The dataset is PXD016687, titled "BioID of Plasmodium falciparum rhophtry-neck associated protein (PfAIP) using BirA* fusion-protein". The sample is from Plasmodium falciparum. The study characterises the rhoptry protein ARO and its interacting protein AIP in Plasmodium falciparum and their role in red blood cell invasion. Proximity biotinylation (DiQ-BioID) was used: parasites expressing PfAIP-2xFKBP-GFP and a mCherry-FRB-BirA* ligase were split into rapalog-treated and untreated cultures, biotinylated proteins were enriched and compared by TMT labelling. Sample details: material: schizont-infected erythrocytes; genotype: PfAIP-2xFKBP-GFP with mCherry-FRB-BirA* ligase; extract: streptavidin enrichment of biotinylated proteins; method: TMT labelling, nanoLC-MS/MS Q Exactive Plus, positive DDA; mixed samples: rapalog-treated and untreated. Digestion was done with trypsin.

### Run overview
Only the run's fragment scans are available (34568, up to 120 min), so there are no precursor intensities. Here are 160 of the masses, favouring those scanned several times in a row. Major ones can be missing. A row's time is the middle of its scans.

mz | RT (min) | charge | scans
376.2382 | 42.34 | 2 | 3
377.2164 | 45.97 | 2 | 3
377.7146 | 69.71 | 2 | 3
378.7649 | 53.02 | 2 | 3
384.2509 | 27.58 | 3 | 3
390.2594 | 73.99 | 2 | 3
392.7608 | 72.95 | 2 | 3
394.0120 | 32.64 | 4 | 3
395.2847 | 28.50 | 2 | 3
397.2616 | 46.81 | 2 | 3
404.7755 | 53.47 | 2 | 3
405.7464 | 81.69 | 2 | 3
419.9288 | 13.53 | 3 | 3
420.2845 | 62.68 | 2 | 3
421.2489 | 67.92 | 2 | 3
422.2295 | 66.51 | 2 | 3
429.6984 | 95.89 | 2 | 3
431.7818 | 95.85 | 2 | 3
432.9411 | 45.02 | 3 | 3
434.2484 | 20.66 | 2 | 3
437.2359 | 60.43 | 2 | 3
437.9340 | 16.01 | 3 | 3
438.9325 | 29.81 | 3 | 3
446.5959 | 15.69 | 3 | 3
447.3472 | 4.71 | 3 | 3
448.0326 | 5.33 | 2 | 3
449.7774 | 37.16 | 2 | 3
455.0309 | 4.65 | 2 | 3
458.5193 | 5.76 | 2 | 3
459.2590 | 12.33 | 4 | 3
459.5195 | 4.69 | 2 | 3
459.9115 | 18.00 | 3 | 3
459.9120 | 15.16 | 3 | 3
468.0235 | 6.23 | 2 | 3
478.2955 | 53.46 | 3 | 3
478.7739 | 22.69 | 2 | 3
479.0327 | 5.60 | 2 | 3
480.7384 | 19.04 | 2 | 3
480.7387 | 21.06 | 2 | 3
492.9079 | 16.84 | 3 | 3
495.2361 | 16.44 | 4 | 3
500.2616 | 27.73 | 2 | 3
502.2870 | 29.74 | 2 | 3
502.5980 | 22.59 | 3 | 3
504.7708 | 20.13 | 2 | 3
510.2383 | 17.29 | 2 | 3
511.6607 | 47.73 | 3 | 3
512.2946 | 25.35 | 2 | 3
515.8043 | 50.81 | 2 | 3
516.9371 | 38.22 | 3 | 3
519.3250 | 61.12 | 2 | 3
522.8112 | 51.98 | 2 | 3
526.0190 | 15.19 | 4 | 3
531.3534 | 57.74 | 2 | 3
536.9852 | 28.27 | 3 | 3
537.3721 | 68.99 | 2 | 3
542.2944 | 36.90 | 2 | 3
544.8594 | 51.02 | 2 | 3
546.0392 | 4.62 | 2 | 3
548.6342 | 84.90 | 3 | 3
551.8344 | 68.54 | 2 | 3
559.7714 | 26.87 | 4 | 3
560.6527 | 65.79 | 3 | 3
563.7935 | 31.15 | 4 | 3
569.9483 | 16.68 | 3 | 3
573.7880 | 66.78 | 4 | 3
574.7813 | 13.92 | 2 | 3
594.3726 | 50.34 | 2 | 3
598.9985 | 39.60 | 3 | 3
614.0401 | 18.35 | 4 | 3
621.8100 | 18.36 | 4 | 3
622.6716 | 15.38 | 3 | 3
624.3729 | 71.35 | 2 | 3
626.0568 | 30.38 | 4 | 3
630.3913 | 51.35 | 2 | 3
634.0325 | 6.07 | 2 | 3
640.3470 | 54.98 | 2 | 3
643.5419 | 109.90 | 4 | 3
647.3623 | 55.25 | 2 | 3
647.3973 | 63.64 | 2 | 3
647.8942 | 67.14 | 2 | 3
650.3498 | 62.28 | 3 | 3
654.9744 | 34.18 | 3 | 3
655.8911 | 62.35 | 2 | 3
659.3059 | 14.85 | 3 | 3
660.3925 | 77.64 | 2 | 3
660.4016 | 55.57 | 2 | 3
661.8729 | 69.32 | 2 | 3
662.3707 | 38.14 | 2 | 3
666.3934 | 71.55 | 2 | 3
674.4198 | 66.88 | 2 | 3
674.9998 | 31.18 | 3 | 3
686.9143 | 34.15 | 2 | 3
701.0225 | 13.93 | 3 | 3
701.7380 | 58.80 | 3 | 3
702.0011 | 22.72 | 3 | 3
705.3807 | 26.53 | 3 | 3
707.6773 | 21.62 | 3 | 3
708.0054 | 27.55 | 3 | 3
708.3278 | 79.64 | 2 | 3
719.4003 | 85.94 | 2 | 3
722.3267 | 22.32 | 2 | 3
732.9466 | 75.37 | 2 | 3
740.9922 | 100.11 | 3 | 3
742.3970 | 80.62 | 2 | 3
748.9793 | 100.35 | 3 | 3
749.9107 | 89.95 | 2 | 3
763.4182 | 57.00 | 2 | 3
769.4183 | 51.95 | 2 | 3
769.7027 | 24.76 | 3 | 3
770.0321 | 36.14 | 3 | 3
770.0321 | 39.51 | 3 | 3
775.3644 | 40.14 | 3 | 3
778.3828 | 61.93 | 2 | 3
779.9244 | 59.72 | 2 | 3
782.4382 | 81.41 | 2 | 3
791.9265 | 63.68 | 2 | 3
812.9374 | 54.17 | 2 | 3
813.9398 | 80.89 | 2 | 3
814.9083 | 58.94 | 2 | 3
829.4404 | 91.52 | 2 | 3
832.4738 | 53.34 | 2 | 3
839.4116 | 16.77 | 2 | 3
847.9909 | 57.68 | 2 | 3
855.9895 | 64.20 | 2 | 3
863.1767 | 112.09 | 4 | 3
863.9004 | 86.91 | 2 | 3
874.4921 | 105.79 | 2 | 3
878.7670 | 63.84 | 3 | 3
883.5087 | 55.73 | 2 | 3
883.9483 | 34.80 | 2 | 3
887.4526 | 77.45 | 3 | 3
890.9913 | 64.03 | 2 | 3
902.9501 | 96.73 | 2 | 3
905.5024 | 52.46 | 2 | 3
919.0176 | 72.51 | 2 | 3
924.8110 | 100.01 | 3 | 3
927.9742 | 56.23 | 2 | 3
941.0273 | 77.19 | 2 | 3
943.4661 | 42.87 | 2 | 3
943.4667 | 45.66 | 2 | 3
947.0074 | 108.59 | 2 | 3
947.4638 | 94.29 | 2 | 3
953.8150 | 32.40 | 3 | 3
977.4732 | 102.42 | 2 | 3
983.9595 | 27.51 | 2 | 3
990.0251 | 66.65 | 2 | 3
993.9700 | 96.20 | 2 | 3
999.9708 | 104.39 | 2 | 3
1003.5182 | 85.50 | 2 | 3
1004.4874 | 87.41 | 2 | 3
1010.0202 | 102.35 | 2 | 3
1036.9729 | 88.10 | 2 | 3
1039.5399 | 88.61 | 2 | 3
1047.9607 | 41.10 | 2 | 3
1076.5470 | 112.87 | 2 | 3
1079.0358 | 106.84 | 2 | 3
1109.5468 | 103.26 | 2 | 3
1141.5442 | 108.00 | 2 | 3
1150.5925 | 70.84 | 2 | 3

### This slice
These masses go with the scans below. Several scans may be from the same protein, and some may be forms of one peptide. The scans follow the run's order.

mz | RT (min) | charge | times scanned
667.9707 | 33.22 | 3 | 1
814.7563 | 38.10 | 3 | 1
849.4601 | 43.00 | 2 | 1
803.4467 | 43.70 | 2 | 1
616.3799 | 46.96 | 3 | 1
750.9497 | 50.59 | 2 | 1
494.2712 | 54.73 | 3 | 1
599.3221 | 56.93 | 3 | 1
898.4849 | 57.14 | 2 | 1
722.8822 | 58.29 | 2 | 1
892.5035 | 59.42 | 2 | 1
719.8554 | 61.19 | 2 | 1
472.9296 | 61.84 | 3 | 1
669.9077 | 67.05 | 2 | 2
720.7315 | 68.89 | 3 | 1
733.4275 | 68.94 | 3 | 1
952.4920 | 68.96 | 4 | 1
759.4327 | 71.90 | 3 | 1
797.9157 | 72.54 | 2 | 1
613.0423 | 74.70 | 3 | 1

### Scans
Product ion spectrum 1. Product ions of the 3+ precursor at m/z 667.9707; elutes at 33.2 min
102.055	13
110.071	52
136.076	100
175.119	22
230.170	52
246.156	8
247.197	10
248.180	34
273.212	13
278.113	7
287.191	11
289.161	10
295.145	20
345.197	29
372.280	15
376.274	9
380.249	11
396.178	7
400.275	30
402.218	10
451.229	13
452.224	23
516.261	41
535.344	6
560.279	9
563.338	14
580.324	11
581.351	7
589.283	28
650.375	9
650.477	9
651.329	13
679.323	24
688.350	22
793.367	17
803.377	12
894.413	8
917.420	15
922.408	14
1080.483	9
Identified fragments:
| m/z | ion |
|---|---|
| 175.119 | y1 +R |
| 289.161 | y2 +N |
| 452.224 | y3 +Y |
| 589.283 | y4 +H |
| 295.145 | y4++ |
| 688.350 | y5 +V |
| 803.377 | y6 +D |
| 917.420 | y7 +N |
| 1080.483 | y8 +Y |
| 345.197 | b1 +[+229.1629]-N[+0.9840] |
| 402.218 | b2 +G |
| 516.261 | b3 +N |
| 679.323 | b4 +Y |
| 793.367 | b5 +N |
| 922.408 | b6 +E |
| 651.329 | a4 |
| 894.413 | a6 |
| 278.113 | int(NY) |
| 102.055 | E immonium |
| 110.071 | H immonium |
| 136.076 | Y immonium |
| 230.170 | tag ion |
Possible peptides:
- [+229.1629]-N[+0.9840]GNYNEYNDVHYNR | almost certain

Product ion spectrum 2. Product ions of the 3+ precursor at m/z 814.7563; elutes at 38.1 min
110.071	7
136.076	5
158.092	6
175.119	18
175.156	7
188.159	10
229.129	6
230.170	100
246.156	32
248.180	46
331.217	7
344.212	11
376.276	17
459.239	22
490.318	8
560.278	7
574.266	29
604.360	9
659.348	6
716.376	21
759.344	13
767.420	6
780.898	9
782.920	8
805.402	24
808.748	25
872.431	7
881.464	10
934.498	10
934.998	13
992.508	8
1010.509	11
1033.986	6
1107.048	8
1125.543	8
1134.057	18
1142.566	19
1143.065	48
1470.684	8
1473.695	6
Identified fragments:
| m/z | ion |
|---|---|
| 376.276 | y1 +K[+229.1629] |
| 490.318 | y2 +N |
| 604.360 | y3 +N |
| 767.420 | y4 +Y |
| 881.464 | y5 +N |
| 1010.509 | y6 +E |
| 1125.543 | y7 +D |
| 934.498 | y12++ |
| 344.212 | b1 +[+229.1629]-N |
| 459.239 | b2 +D |
| 574.266 | b3 +D |
| 759.344 | b5 +AN |
| 872.431 | b6 +L |
| 716.376 | b9++ +SK[+229.1629]D |
| 780.898 | b10++ +E |
| 808.748 | prec-NH3+++ |
| 136.076 | Y immonium |
| 230.170 | tag ion |
| 934.998 | y12++ isotope |
Possible peptides:
- [+229.1629]-NDDANLSK[+229.1629]DENYNNK[+229.1629] with an M+1 precursor | almost certain

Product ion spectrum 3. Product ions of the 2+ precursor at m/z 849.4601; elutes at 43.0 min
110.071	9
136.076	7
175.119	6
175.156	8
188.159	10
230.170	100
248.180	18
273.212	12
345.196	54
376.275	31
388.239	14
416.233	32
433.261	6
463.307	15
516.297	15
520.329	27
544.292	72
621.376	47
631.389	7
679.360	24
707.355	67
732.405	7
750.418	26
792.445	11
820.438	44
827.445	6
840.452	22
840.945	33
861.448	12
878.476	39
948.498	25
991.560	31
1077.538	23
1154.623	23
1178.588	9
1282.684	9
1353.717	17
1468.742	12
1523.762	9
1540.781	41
Identified fragments:
| m/z | ion |
|---|---|
| 376.275 | y1 +K[+229.1629] |
| 463.307 | y2 +S |
| 520.329 | y3 +G |
| 621.376 | y4 +T |
| 750.418 | y5 +E |
| 878.476 | y6 +Q |
| 991.560 | y7 +I |
| 1154.623 | y8 +Y |
| 1282.684 | y9 +Q |
| 1353.717 | y10 +A |
| 345.196 | b1 +[+229.1629]-D |
| 416.233 | b2 +A |
| 544.292 | b3 +Q |
| 707.355 | b4 +Y |
| 820.438 | b5 +I |
| 948.498 | b6 +Q |
| 1077.538 | b7 +E |
| 1178.588 | b8 +T |
| 732.405 | y5-H2O |
| 861.448 | y6-NH3 |
| 388.239 | a2 |
| 516.297 | a3 |
| 679.360 | a4 |
| 792.445 | a5 |
| 840.452 | prec-H2O++ |
| 840.945 | prec-NH3++ |
| 136.076 | Y immonium |
| 230.170 | tag ion |
Possible peptides:
- [+229.1629]-DAQYIQETGSK[+229.1629] | almost certain

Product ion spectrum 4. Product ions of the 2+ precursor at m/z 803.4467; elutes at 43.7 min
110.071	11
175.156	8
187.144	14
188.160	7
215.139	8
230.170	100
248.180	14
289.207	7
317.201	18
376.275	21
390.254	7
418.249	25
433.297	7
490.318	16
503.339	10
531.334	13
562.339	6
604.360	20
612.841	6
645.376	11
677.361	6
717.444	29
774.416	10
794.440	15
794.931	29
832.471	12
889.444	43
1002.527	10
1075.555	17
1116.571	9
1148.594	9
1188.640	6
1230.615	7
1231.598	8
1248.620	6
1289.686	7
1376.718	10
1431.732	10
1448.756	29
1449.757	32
Identified fragments:
| m/z | ion |
|---|---|
| 376.275 | y1 +K[+229.1629] |
| 490.318 | y2 +N |
| 604.360 | y3 +N |
| 717.444 | y4 +I |
| 832.471 | y5 +D |
| 1075.555 | y7 +NE |
| 1188.640 | y8 +I |
| 1289.686 | y9 +T |
| 317.201 | b1 +[+229.1629]-S |
| 418.249 | b2 +T |
| 531.334 | b3 +I |
| 645.376 | b4 +N |
| 774.416 | b5 +E |
| 889.444 | b6 +D |
| 1002.527 | b7 +I |
| 1116.571 | b8 +N |
| 1230.615 | b9 +N |
| 289.207 | a1 |
| 390.254 | a2 |
| 503.339 | a3 |
| 794.440 | prec-H2O++ |
| 794.931 | prec-NH3++ |
| 187.144 | int(TI-CO) |
| 215.139 | int(TI) |
| 230.170 | tag ion |
Possible peptides:
- [+229.1629]-STINEDINNK[+229.1629] | almost certain

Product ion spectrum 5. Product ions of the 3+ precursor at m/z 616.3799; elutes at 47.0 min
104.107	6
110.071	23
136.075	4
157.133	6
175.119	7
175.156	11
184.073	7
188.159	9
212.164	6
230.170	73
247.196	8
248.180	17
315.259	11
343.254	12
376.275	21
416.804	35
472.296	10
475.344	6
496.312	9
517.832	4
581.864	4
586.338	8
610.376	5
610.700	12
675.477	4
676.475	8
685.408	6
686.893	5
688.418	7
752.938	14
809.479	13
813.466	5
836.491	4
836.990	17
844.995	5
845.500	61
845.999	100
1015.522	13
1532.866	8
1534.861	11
Identified fragments:
| m/z | ion |
|---|---|
| 376.275 | y1 +K[+229.1629] |
| 475.344 | y2 +V |
| 416.804 | y3++ +K[+229.1629] |
| 517.832 | y5++ +SD |
| 581.864 | y6++ +Q |
| 688.418 | y8++ +NV |
| 752.938 | y9++ +E |
| 343.254 | b1 +[+229.1629]-I |
| 472.296 | b2 +E |
| 586.338 | b3 +N |
| 685.408 | b4 +V |
| 813.466 | b5 +Q |
| 1015.522 | b7 +SD |
| 686.893 | b8++ +K[+229.1629] |
| 315.259 | a1 |
| 610.376 | prec-H2O+++ |
| 610.700 | prec-NH3+++ |
| 230.170 | tag ion |
Possible peptides:
- [+229.1629]-IENVQSDK[+229.1629]VK[+229.1629] | almost certain

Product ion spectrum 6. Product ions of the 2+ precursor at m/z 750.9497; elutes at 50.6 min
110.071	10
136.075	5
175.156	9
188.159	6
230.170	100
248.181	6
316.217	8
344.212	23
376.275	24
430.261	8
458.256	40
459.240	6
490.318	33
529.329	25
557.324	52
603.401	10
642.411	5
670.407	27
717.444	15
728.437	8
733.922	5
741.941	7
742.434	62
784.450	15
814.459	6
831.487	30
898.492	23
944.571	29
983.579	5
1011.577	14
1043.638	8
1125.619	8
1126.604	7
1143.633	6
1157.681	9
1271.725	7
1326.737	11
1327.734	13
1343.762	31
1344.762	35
Identified fragments:
| m/z | ion |
|---|---|
| 376.275 | y1 +K[+229.1629] |
| 490.318 | y2 +N |
| 603.401 | y3 +I |
| 717.444 | y4 +N |
| 831.487 | y5 +N |
| 944.571 | y6 +I |
| 1043.638 | y7 +V |
| 1157.681 | y8 +N |
| 344.212 | b1 +[+229.1629]-N |
| 458.256 | b2 +N |
| 557.324 | b3 +V |
| 670.407 | b4 +I |
| 784.450 | b5 +N |
| 898.492 | b6 +N |
| 1011.577 | b7 +I |
| 1125.619 | b8 +N |
| 814.459 | y5-NH3 |
| 316.217 | a1 |
| 430.261 | a2 |
| 529.329 | a3 |
| 642.411 | a4 |
| 983.579 | a7 |
| 741.941 | prec-H2O++ |
| 742.434 | prec-NH3++ |
| 230.170 | tag ion |
Possible peptides:
- [+229.1629]-NNVINNINK[+229.1629] | almost certain

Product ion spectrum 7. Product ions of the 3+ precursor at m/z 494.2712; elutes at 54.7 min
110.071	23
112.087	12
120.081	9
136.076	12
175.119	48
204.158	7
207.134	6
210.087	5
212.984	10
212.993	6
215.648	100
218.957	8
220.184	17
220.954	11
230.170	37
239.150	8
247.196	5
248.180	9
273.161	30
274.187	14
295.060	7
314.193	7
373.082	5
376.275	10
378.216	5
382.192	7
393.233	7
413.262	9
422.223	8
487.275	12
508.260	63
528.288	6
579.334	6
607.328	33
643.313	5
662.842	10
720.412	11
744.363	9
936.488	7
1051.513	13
Identified fragments:
| m/z | ion |
|---|---|
| 175.119 | y1 +R |
| 215.648 | y3++ +VR |
| 273.161 | y4++ +D |
| 487.275 | y8++ |
| 393.233 | b1 +[+229.1629]-Y |
| 508.260 | b2 +D |
| 607.328 | b3 +V |
| 720.412 | b4 +L |
| 936.488 | b6 +TD |
| 1051.513 | b7 +D |
| 314.193 | y2-NH3 |
| 413.262 | y3-NH3 |
| 207.134 | y3-NH3++ |
| 528.288 | y4-NH3 |
| 643.313 | y5-NH3 |
| 744.363 | y6-NH3 |
| 579.334 | a3 |
| 112.087 | R-NH3 immonium |
| 136.076 | Y immonium |
| 230.170 | tag ion |
Possible peptides:
- [+229.1629]-YDVLTDDVRR | almost certain

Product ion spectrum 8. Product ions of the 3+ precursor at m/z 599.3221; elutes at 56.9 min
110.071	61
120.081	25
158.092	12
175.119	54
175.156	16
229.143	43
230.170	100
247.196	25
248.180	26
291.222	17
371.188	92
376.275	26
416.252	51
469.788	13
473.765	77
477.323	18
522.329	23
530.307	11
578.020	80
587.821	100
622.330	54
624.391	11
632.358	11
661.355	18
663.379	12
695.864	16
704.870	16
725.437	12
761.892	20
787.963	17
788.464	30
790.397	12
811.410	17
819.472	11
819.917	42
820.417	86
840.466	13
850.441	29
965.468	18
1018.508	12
Identified fragments:
| m/z | ion |
|---|---|
| 175.119 | y1 +R |
| 622.330 | y5 |
| 850.441 | y7 +LD |
| 965.468 | y8 +D |
| 416.252 | b3++ +[+229.1629]-K[+229.1629]ED |
| 473.765 | b4++ +D |
| 530.307 | b5++ +L |
| 587.821 | b6++ +D |
| 661.355 | b7++ +F |
| 704.870 | b8++ +S |
| 761.892 | b9++ +N |
| 158.092 | y1-NH3 |
| 695.864 | b8-H2O++ |
| 120.081 | F immonium |
| 230.170 | tag ion |
Possible peptides:
- [+229.1629]-K[+229.1629]EDDLDFSNVR | highly likely

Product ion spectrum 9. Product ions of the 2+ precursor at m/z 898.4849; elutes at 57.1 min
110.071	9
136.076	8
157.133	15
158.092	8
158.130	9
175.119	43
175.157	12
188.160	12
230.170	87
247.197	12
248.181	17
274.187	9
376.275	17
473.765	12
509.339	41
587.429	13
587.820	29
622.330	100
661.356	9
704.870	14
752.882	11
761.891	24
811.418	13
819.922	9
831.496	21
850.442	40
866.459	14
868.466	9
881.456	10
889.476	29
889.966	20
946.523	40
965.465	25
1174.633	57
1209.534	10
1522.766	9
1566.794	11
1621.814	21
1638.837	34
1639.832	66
The same neutral mass as scan 8, in a different charge state and at about the same time. Shared peaks include that scan's b6++, b7++, b8++, b9++, y1, y5, y7 and y8.
Identified fragments:
| m/z | ion |
|---|---|
| 175.119 | y1 +R |
| 274.187 | y2 +V |
| 622.330 | y5 +FSN |
| 850.442 | y7 +LD |
| 965.465 | y8 +D |
| 1209.534 | y10 +ED |
| 587.429 | b1 +[+229.1629]-K[+229.1629] |
| 831.496 | b3 +ED |
| 946.523 | b4 +D |
| 1174.633 | b6 +LD |
| 587.820 | b6++ |
| 661.356 | b7++ +F |
| 704.870 | b8++ +S |
| 1522.766 | b9 +N |
| 761.891 | b9++ |
| 158.092 | y1-NH3 |
| 752.882 | b9-H2O++ |
| 889.476 | prec-H2O++ |
| 889.966 | prec-NH3++ |
| 230.170 | tag ion |
Possible peptides:
- [+229.1629]-K[+229.1629]EDDLDFSNVR | almost certain

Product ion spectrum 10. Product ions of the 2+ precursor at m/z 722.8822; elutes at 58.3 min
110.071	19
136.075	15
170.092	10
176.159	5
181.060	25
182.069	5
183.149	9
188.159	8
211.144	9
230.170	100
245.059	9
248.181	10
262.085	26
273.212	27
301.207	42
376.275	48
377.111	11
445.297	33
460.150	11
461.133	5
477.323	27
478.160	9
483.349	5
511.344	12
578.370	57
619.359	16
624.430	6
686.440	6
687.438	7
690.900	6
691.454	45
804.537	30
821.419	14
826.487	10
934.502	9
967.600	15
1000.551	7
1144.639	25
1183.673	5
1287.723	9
Identified fragments:
| m/z | ion |
|---|---|
| 376.275 | y1 +K[+229.1629] |
| 477.323 | y2 +T |
| 578.370 | y3 +T |
| 691.454 | y4 +L |
| 804.537 | y5 +L |
| 967.600 | y6 +Y |
| 1183.673 | y8 +DT |
| 262.085 | b2 +NM[+15.9949] |
| 377.111 | b3 +D |
| 478.160 | b4 +T |
| 245.059 | b2-NH3 |
| 460.150 | b4-H2O |
| 461.133 | b4-NH3 |
| 136.075 | Y immonium |
| 230.170 | tag ion |
Possible peptides:
- NM[+15.9949]DTYLLTTK[+229.1629] | almost certain

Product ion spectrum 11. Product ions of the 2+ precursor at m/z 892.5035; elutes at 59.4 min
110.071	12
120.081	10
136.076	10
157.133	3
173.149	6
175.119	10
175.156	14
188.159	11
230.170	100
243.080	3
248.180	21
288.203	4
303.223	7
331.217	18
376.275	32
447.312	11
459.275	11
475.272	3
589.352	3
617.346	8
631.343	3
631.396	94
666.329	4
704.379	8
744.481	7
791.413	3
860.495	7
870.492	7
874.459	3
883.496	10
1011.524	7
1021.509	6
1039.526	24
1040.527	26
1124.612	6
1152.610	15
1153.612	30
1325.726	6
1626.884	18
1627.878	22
Identified fragments:
| m/z | ion |
|---|---|
| 376.275 | y1 +K[+229.1629] |
| 447.312 | y2 +A |
| 631.396 | y4 +PS |
| 744.481 | y5 +I |
| 331.217 | b1 +[+229.1629]-T |
| 459.275 | b2 +Q |
| 617.346 | b4 +GT |
| 704.379 | b5 +S |
| 791.413 | b6 +S |
| 1039.526 | b8 +TF |
| 1152.610 | b9 +I |
| 1021.509 | b8-H2O |
| 303.223 | a1 |
| 589.352 | a4 |
| 1011.524 | a8 |
| 1124.612 | a9 |
| 883.496 | prec-NH3++ |
| 120.081 | F immonium |
| 230.170 | tag ion |
| 1040.527 | b8 isotope |
| 1153.612 | b9 isotope |
Possible peptides:
- [+229.1629]-TQGTSSTFIPSAK[+229.1629] with an M+1 precursor | almost certain

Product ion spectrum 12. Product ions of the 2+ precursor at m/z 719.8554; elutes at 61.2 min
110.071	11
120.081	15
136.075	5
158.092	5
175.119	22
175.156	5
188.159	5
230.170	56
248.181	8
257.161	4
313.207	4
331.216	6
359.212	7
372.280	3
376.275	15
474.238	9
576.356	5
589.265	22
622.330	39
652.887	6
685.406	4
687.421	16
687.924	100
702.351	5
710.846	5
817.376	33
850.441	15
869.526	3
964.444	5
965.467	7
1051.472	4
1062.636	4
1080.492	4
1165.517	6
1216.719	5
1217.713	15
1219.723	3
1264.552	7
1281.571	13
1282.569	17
Relative to scan 8, the neutral mass is about 357.25 Da lighter. Shared peaks include that scan's y1, y5, y7 and y8.
Identified fragments:
| m/z | ion |
|---|---|
| 175.119 | y1 +R |
| 622.330 | y5 |
| 850.441 | y7 +LD |
| 965.467 | y8 +D |
| 1080.492 | y9 +D |
| 359.212 | b1 +[+229.1629]-E |
| 474.238 | b2 +D |
| 589.265 | b3 +D |
| 702.351 | b4 +L |
| 817.376 | b5 +D |
| 964.444 | b6 +F |
| 1051.472 | b7 +S |
| 1165.517 | b8 +N |
| 158.092 | y1-NH3 |
| 257.161 | y2-NH3 |
| 331.216 | a1 |
| 710.846 | prec-H2O++ |
| 120.081 | F immonium |
| 230.170 | tag ion |
Possible peptides:
- [+229.1629]-EDDLDFSNVR | almost certain

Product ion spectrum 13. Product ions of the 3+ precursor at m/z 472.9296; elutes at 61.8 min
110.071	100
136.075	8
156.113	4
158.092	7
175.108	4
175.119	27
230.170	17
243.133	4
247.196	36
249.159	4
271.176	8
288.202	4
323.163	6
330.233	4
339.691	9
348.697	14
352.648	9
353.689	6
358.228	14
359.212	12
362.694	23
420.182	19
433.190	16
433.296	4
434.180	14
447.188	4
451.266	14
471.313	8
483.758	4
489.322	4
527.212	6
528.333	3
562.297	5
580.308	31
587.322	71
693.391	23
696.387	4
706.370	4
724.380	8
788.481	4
Identified fragments:
| m/z | ion |
|---|---|
| 175.119 | y1 +R |
| 288.202 | y2 +L |
| 451.266 | y3 +Y |
| 580.308 | y4 +E |
| 693.391 | y5 +L |
| 359.212 | b1 +[+229.1629]-E |
| 587.322 | b3 +ID |
| 724.380 | b4 +H |
| 362.694 | b4++ |
| 483.758 | b6++ +LE |
| 158.092 | y1-NH3 |
| 271.176 | y2-NH3 |
| 562.297 | y4-H2O |
| 706.370 | b4-H2O |
| 353.689 | b4-H2O++ |
| 696.387 | a4 |
| 243.133 | int(LE) |
| 110.071 | H immonium |
| 136.075 | Y immonium |
| 230.170 | tag ion |
Possible peptides:
- [+229.1629]-EIDHLEYLR | almost certain

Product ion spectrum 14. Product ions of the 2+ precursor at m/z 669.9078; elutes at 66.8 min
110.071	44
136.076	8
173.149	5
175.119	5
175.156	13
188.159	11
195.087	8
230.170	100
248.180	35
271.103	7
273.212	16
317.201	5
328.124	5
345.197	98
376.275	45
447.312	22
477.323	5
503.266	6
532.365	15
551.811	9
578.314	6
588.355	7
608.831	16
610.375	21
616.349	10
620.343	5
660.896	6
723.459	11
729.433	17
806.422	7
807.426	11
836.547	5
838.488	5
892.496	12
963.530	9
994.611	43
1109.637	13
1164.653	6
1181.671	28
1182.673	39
Identified fragments:
| m/z | ion |
|---|---|
| 376.275 | y1 +K[+229.1629] |
| 447.312 | y2 +A |
| 610.375 | y3 +Y |
| 723.459 | y4 +L |
| 836.547 | y5 +L |
| 994.611 | y7 +GT |
| 345.197 | b1 +[+229.1629]-N[+0.9840] |
| 503.266 | b3 +GT |
| 616.349 | b4 +L |
| 729.433 | b5 +L |
| 892.496 | b6 +Y |
| 963.530 | b7 +A |
| 317.201 | a1 |
| 588.355 | a4 |
| 660.896 | prec-H2O++ |
| 136.076 | Y immonium |
| 230.170 | tag ion |
Possible peptides:
- [+229.1629]-N[+0.9840]GTLLYAK[+229.1629] | almost certain

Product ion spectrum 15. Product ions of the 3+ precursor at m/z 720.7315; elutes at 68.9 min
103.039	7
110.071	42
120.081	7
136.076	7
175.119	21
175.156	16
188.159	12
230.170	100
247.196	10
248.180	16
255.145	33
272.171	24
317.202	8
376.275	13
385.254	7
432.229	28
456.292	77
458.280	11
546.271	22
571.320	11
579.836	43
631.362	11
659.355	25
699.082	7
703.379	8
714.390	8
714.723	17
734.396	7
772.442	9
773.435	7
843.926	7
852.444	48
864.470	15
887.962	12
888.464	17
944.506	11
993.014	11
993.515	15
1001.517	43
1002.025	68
Identified fragments:
| m/z | ion |
|---|---|
| 175.119 | y1 +R |
| 272.171 | y2 +P |
| 385.254 | y3 +L |
| 456.292 | y4 +A |
| 571.320 | y5 +D |
| 579.836 | y8++ +TK[+229.1629]E |
| 864.470 | y13++ |
| 317.202 | b1 +[+229.1629]-S |
| 432.229 | b2 +D |
| 546.271 | b3 +N |
| 659.355 | b4 +I |
| 772.442 | b5 +I |
| 1001.517 | b7 +ND |
| 852.444 | b11++ |
| 887.962 | b12++ +A |
| 944.506 | b13++ +L |
| 255.145 | y2-NH3 |
| 843.926 | b11-NH3++ |
| 631.362 | a4 |
| 714.390 | prec-H2O+++ |
| 714.723 | prec-NH3+++ |
| 703.379 | int(DTK[+229.1629]E) |
| 230.170 | tag ion |
| 888.464 | b12++ isotope |
Possible peptides:
- [+229.1629]-SDNIINDTK[+229.1629]EDALPR with an M+1 precursor | almost certain

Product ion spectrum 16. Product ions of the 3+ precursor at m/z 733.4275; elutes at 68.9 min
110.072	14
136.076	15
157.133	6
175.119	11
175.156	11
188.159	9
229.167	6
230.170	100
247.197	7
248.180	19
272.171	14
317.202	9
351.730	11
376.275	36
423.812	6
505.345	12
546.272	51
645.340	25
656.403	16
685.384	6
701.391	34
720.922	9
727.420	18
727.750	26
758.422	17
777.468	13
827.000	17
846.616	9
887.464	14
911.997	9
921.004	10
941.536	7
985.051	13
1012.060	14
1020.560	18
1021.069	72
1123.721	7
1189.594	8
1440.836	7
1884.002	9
Identified fragments:
| m/z | ion |
|---|---|
| 376.275 | y1 +K[+229.1629] |
| 846.616 | y3 +LK[+229.1629] |
| 423.812 | y3++ |
| 505.345 | y4++ +Y |
| 1123.721 | y5 +N |
| 656.403 | y7++ +ST |
| 1440.836 | y8 +E |
| 720.922 | y8++ |
| 777.468 | y9++ +I |
| 827.000 | y10++ +V |
| 941.536 | y12++ +ND |
| 317.202 | b1 +[+229.1629]-S |
| 546.272 | b3 +ND |
| 645.340 | b4 +V |
| 758.422 | b5 +I |
| 887.464 | b6 +E |
| 1189.594 | b9 +STN |
| 911.997 | b12++ +YLK[+229.1629] |
| 727.420 | prec-H2O+++ |
| 727.750 | prec-NH3+++ |
| 136.076 | Y immonium |
| 230.170 | tag ion |
Possible peptides:
- [+229.1629]-SNDVIESTNYLK[+229.1629]K[+229.1629] | almost certain

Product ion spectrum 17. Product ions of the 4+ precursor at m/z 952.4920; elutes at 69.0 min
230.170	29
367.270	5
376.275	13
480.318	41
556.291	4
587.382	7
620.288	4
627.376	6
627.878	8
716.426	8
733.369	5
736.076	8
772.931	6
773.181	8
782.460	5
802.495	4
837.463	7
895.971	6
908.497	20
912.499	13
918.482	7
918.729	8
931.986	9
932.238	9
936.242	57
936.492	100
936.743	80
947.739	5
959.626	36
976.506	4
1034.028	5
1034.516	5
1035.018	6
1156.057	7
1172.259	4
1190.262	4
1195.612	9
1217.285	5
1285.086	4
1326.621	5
Identified fragments:
| m/z | ion |
|---|---|
| 376.275 | y1 +K[+229.1629] |
| 367.270 | y2++ +K[+229.1629] |
| 959.626 | y4 +PE |
| 480.318 | y4++ |
| 587.382 | y6++ +TI |
| 716.426 | y8++ +EE |
| 895.971 | y11++ +DED |
| 1035.018 | y13++ +YD |
| 620.288 | b3 +[+229.1629]-M[+15.9949]NE |
| 733.369 | b4 +I |
| 556.291 | b3-CH4SO |
| 782.460 | b5-CH4SO |
| 936.492 | prec-CH4SO++++ |
| 230.170 | tag ion |
| 936.743 | prec-CH4SO++++ isotope |
Possible peptides:
- [+229.1629]-M[+15.9949]NEIIQN[+0.9840]EYK[+229.1629]YDDEDEETIPEK[+229.1629]K[+229.1629] | about even
- [+229.1629]-M[+15.9949]NEIIQ[+0.9840]NEYK[+229.1629]YDDEDEETIPEK[+229.1629]K[+229.1629] | less likely
- [+229.1629]-M[+15.9949]NEIIQNEYK[+229.1629]YDDEDEETIPEK[+229.1629]K[+229.1629] with an M+1 precursor | less likely

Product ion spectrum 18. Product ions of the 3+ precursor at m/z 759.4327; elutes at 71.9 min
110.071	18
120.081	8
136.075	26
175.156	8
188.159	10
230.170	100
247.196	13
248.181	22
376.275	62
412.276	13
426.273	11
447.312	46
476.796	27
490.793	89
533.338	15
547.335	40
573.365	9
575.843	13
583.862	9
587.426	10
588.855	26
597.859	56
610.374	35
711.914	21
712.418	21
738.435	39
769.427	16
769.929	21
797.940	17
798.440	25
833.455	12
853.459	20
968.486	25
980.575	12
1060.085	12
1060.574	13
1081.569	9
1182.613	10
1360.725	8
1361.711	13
Identified fragments:
| m/z | ion |
|---|---|
| 376.275 | y1 +K[+229.1629] |
| 447.312 | y2 +A |
| 610.374 | y3 +Y |
| 738.435 | y5 +GA |
| 853.459 | y6 +D |
| 968.486 | y7 +D |
| 1081.569 | y8 +I |
| 1182.613 | y9 +T |
| 587.426 | b1 +[+229.1629]-K[+229.1629] |
| 426.273 | b3++ +YT |
| 980.575 | b4 +E |
| 490.793 | b4++ |
| 547.335 | b5++ +I |
| 597.859 | b6++ +T |
| 711.914 | b8++ +ID |
| 769.427 | b9++ +D |
| 797.940 | b10++ +G |
| 833.455 | b11++ +A |
| 588.855 | b6-H2O++ |
| 136.075 | Y immonium |
| 230.170 | tag ion |
| 712.418 | b8++ isotope |
| 769.929 | b9++ isotope |
| 798.440 | b10++ isotope |
Possible peptides:
- [+229.1629]-K[+229.1629]YTEITIDDGAYAK[+229.1629] with an M+1 precursor | almost certain

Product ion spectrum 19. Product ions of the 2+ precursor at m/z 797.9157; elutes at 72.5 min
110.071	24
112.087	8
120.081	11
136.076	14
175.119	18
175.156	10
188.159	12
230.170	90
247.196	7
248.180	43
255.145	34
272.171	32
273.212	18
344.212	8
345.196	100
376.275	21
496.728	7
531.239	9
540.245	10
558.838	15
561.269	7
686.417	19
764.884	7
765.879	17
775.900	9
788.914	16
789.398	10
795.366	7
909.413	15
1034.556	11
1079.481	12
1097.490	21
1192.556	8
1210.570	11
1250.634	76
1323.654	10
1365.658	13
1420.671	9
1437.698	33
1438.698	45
Identified fragments:
| m/z | ion |
|---|---|
| 175.119 | y1 +R |
| 272.171 | y2 +P |
| 686.417 | y6 |
| 1034.556 | y9 +SFN |
| 1250.634 | y11 +SE |
| 345.196 | b1 +[+229.1629]-N[+0.9840] |
| 561.269 | b3 +SE |
| 795.366 | b5 +SF |
| 909.413 | b6 +N |
| 1097.490 | b8 +TS |
| 1210.570 | b9 +I |
| 1323.654 | b10 +I |
| 255.145 | y2-NH3 |
| 1079.481 | b8-H2O |
| 1192.556 | b9-H2O |
| 788.914 | prec-H2O++ |
| 789.398 | prec-NH3++ |
| 112.087 | R-NH3 immonium |
| 120.081 | F immonium |
| 230.170 | tag ion |
Possible peptides:
- [+229.1629]-N[+0.9840]SESFNTSIIPR | almost certain

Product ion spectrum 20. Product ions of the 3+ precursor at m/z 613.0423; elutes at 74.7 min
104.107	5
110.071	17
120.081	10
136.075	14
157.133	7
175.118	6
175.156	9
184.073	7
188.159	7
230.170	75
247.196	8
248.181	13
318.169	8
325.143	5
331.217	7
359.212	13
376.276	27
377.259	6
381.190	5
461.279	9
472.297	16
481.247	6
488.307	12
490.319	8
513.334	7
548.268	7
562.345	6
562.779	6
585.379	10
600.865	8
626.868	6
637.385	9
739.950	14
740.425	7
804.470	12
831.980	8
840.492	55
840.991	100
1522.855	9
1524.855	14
Identified fragments:
| m/z | ion |
|---|---|
| 376.276 | y1 +K[+229.1629] |
| 490.319 | y2 +N |
| 637.385 | y3 +F |
| 562.345 | y5++ +K[+229.1629]E |
| 626.868 | y6++ +E |
| 739.950 | y8++ +LI |
| 359.212 | b1 +[+229.1629]-E |
| 472.297 | b2 +L |
| 585.379 | b3 +I |
| 600.865 | b6++ +EK[+229.1629]E |
| 331.217 | a1 |
| 120.081 | F immonium |
| 230.170 | tag ion |
Possible peptides:
- [+229.1629]-ELIEK[+229.1629]EFNK[+229.1629] | almost certain

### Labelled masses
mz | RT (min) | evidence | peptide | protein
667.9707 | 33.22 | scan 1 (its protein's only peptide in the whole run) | [+229.1629]-N[+0.9840]GNYNEYNDVHYNR | Serine/threonine protein kinase, putative (C0H4K5) (rests on one peptide)
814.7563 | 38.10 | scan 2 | [+229.1629]-NDDANLSK[+229.1629]DENYNNK[+229.1629] with an M+1 precursor | SEY1
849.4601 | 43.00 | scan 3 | [+229.1629]-DAQYIQETGSK[+229.1629] | SEY1
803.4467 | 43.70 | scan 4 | [+229.1629]-STINEDINNK[+229.1629] | SEY1
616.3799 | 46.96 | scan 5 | [+229.1629]-IENVQSDK[+229.1629]VK[+229.1629] | Erythrocyte membrane protein pfemp3 (Q8II32)
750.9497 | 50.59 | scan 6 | [+229.1629]-NNVINNINK[+229.1629] | SEY1
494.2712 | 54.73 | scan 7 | [+229.1629]-YDVLTDDVRR | DnaJ protein, putative (Q8I2W2)
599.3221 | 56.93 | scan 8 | [+229.1629]-K[+229.1629]EDDLDFSNVR | PF11_0207
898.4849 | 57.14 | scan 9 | [+229.1629]-K[+229.1629]EDDLDFSNVR | PF11_0207
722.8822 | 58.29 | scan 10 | NM[+15.9949]DTYLLTTK[+229.1629] | SEY1
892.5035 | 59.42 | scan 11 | [+229.1629]-TQGTSSTFIPSAK[+229.1629] with an M+1 precursor | PF11_0207
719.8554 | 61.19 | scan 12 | [+229.1629]-EDDLDFSNVR | PF11_0207
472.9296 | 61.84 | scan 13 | [+229.1629]-EIDHLEYLR | Mannose-6-phosphate isomerase, putative (Q8IAL6)
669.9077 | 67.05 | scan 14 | [+229.1629]-N[+0.9840]GTLLYAK[+229.1629] | Uncharacterized protein (Q8IBU8)
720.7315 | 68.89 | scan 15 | [+229.1629]-SDNIINDTK[+229.1629]EDALPR with an M+1 precursor | Erythrocyte membrane protein pfemp3 (Q8II32)
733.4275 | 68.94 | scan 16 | [+229.1629]-SNDVIESTNYLK[+229.1629]K[+229.1629] | DnaJ protein, putative (Q8I2W2)
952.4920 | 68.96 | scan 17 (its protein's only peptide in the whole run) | [+229.1629]-M[+15.9949]NEIIQN[+0.9840]EYK[+229.1629]YDDEDEETIPEK[+229.1629]K[+229.1629] (modification uncertain) | Pantothenate transporter (O96156) (rests on one peptide)
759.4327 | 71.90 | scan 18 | [+229.1629]-K[+229.1629]YTEITIDDGAYAK[+229.1629] with an M+1 precursor | ER membrane protein complex subunit 8, putative (Q8IHW7)
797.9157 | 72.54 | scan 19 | [+229.1629]-N[+0.9840]SESFNTSIIPR | PF13_0277
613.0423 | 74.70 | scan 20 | [+229.1629]-ELIEK[+229.1629]EFNK[+229.1629] | Erythrocyte membrane protein pfemp3 (Q8II32)

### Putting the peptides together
- Scans 2, 3, 4, 6 and 10: 5 peptides of Protein SEY1 homolog (SEY1, Q8ILT5). These scans cover residues 312-320, 556-565, 643-657, 702-711 and 833-843 of its 937 residues.
- Scans 5, 15 and 20: 3 peptides of Erythrocyte membrane protein pfemp3 (PF3D7_1133200, Q8II32). These scans cover residues 763-772, 1009-1023 and 1346-1354 of its 2072 residues.
- Scans 7 and 16: 2 peptides of DnaJ protein, putative (PF3D7_0919100, Q8I2W2). These scans cover residues 101-110 and 248-260 of its 370 residues.
- Scans 8, 9, 11 and 12: 3 peptides of Uncharacterized protein PF3D7_1120000 (PF11_0207, Q8IIG7). These scans cover residues 184-194 and 737-749 of its 1070 residues.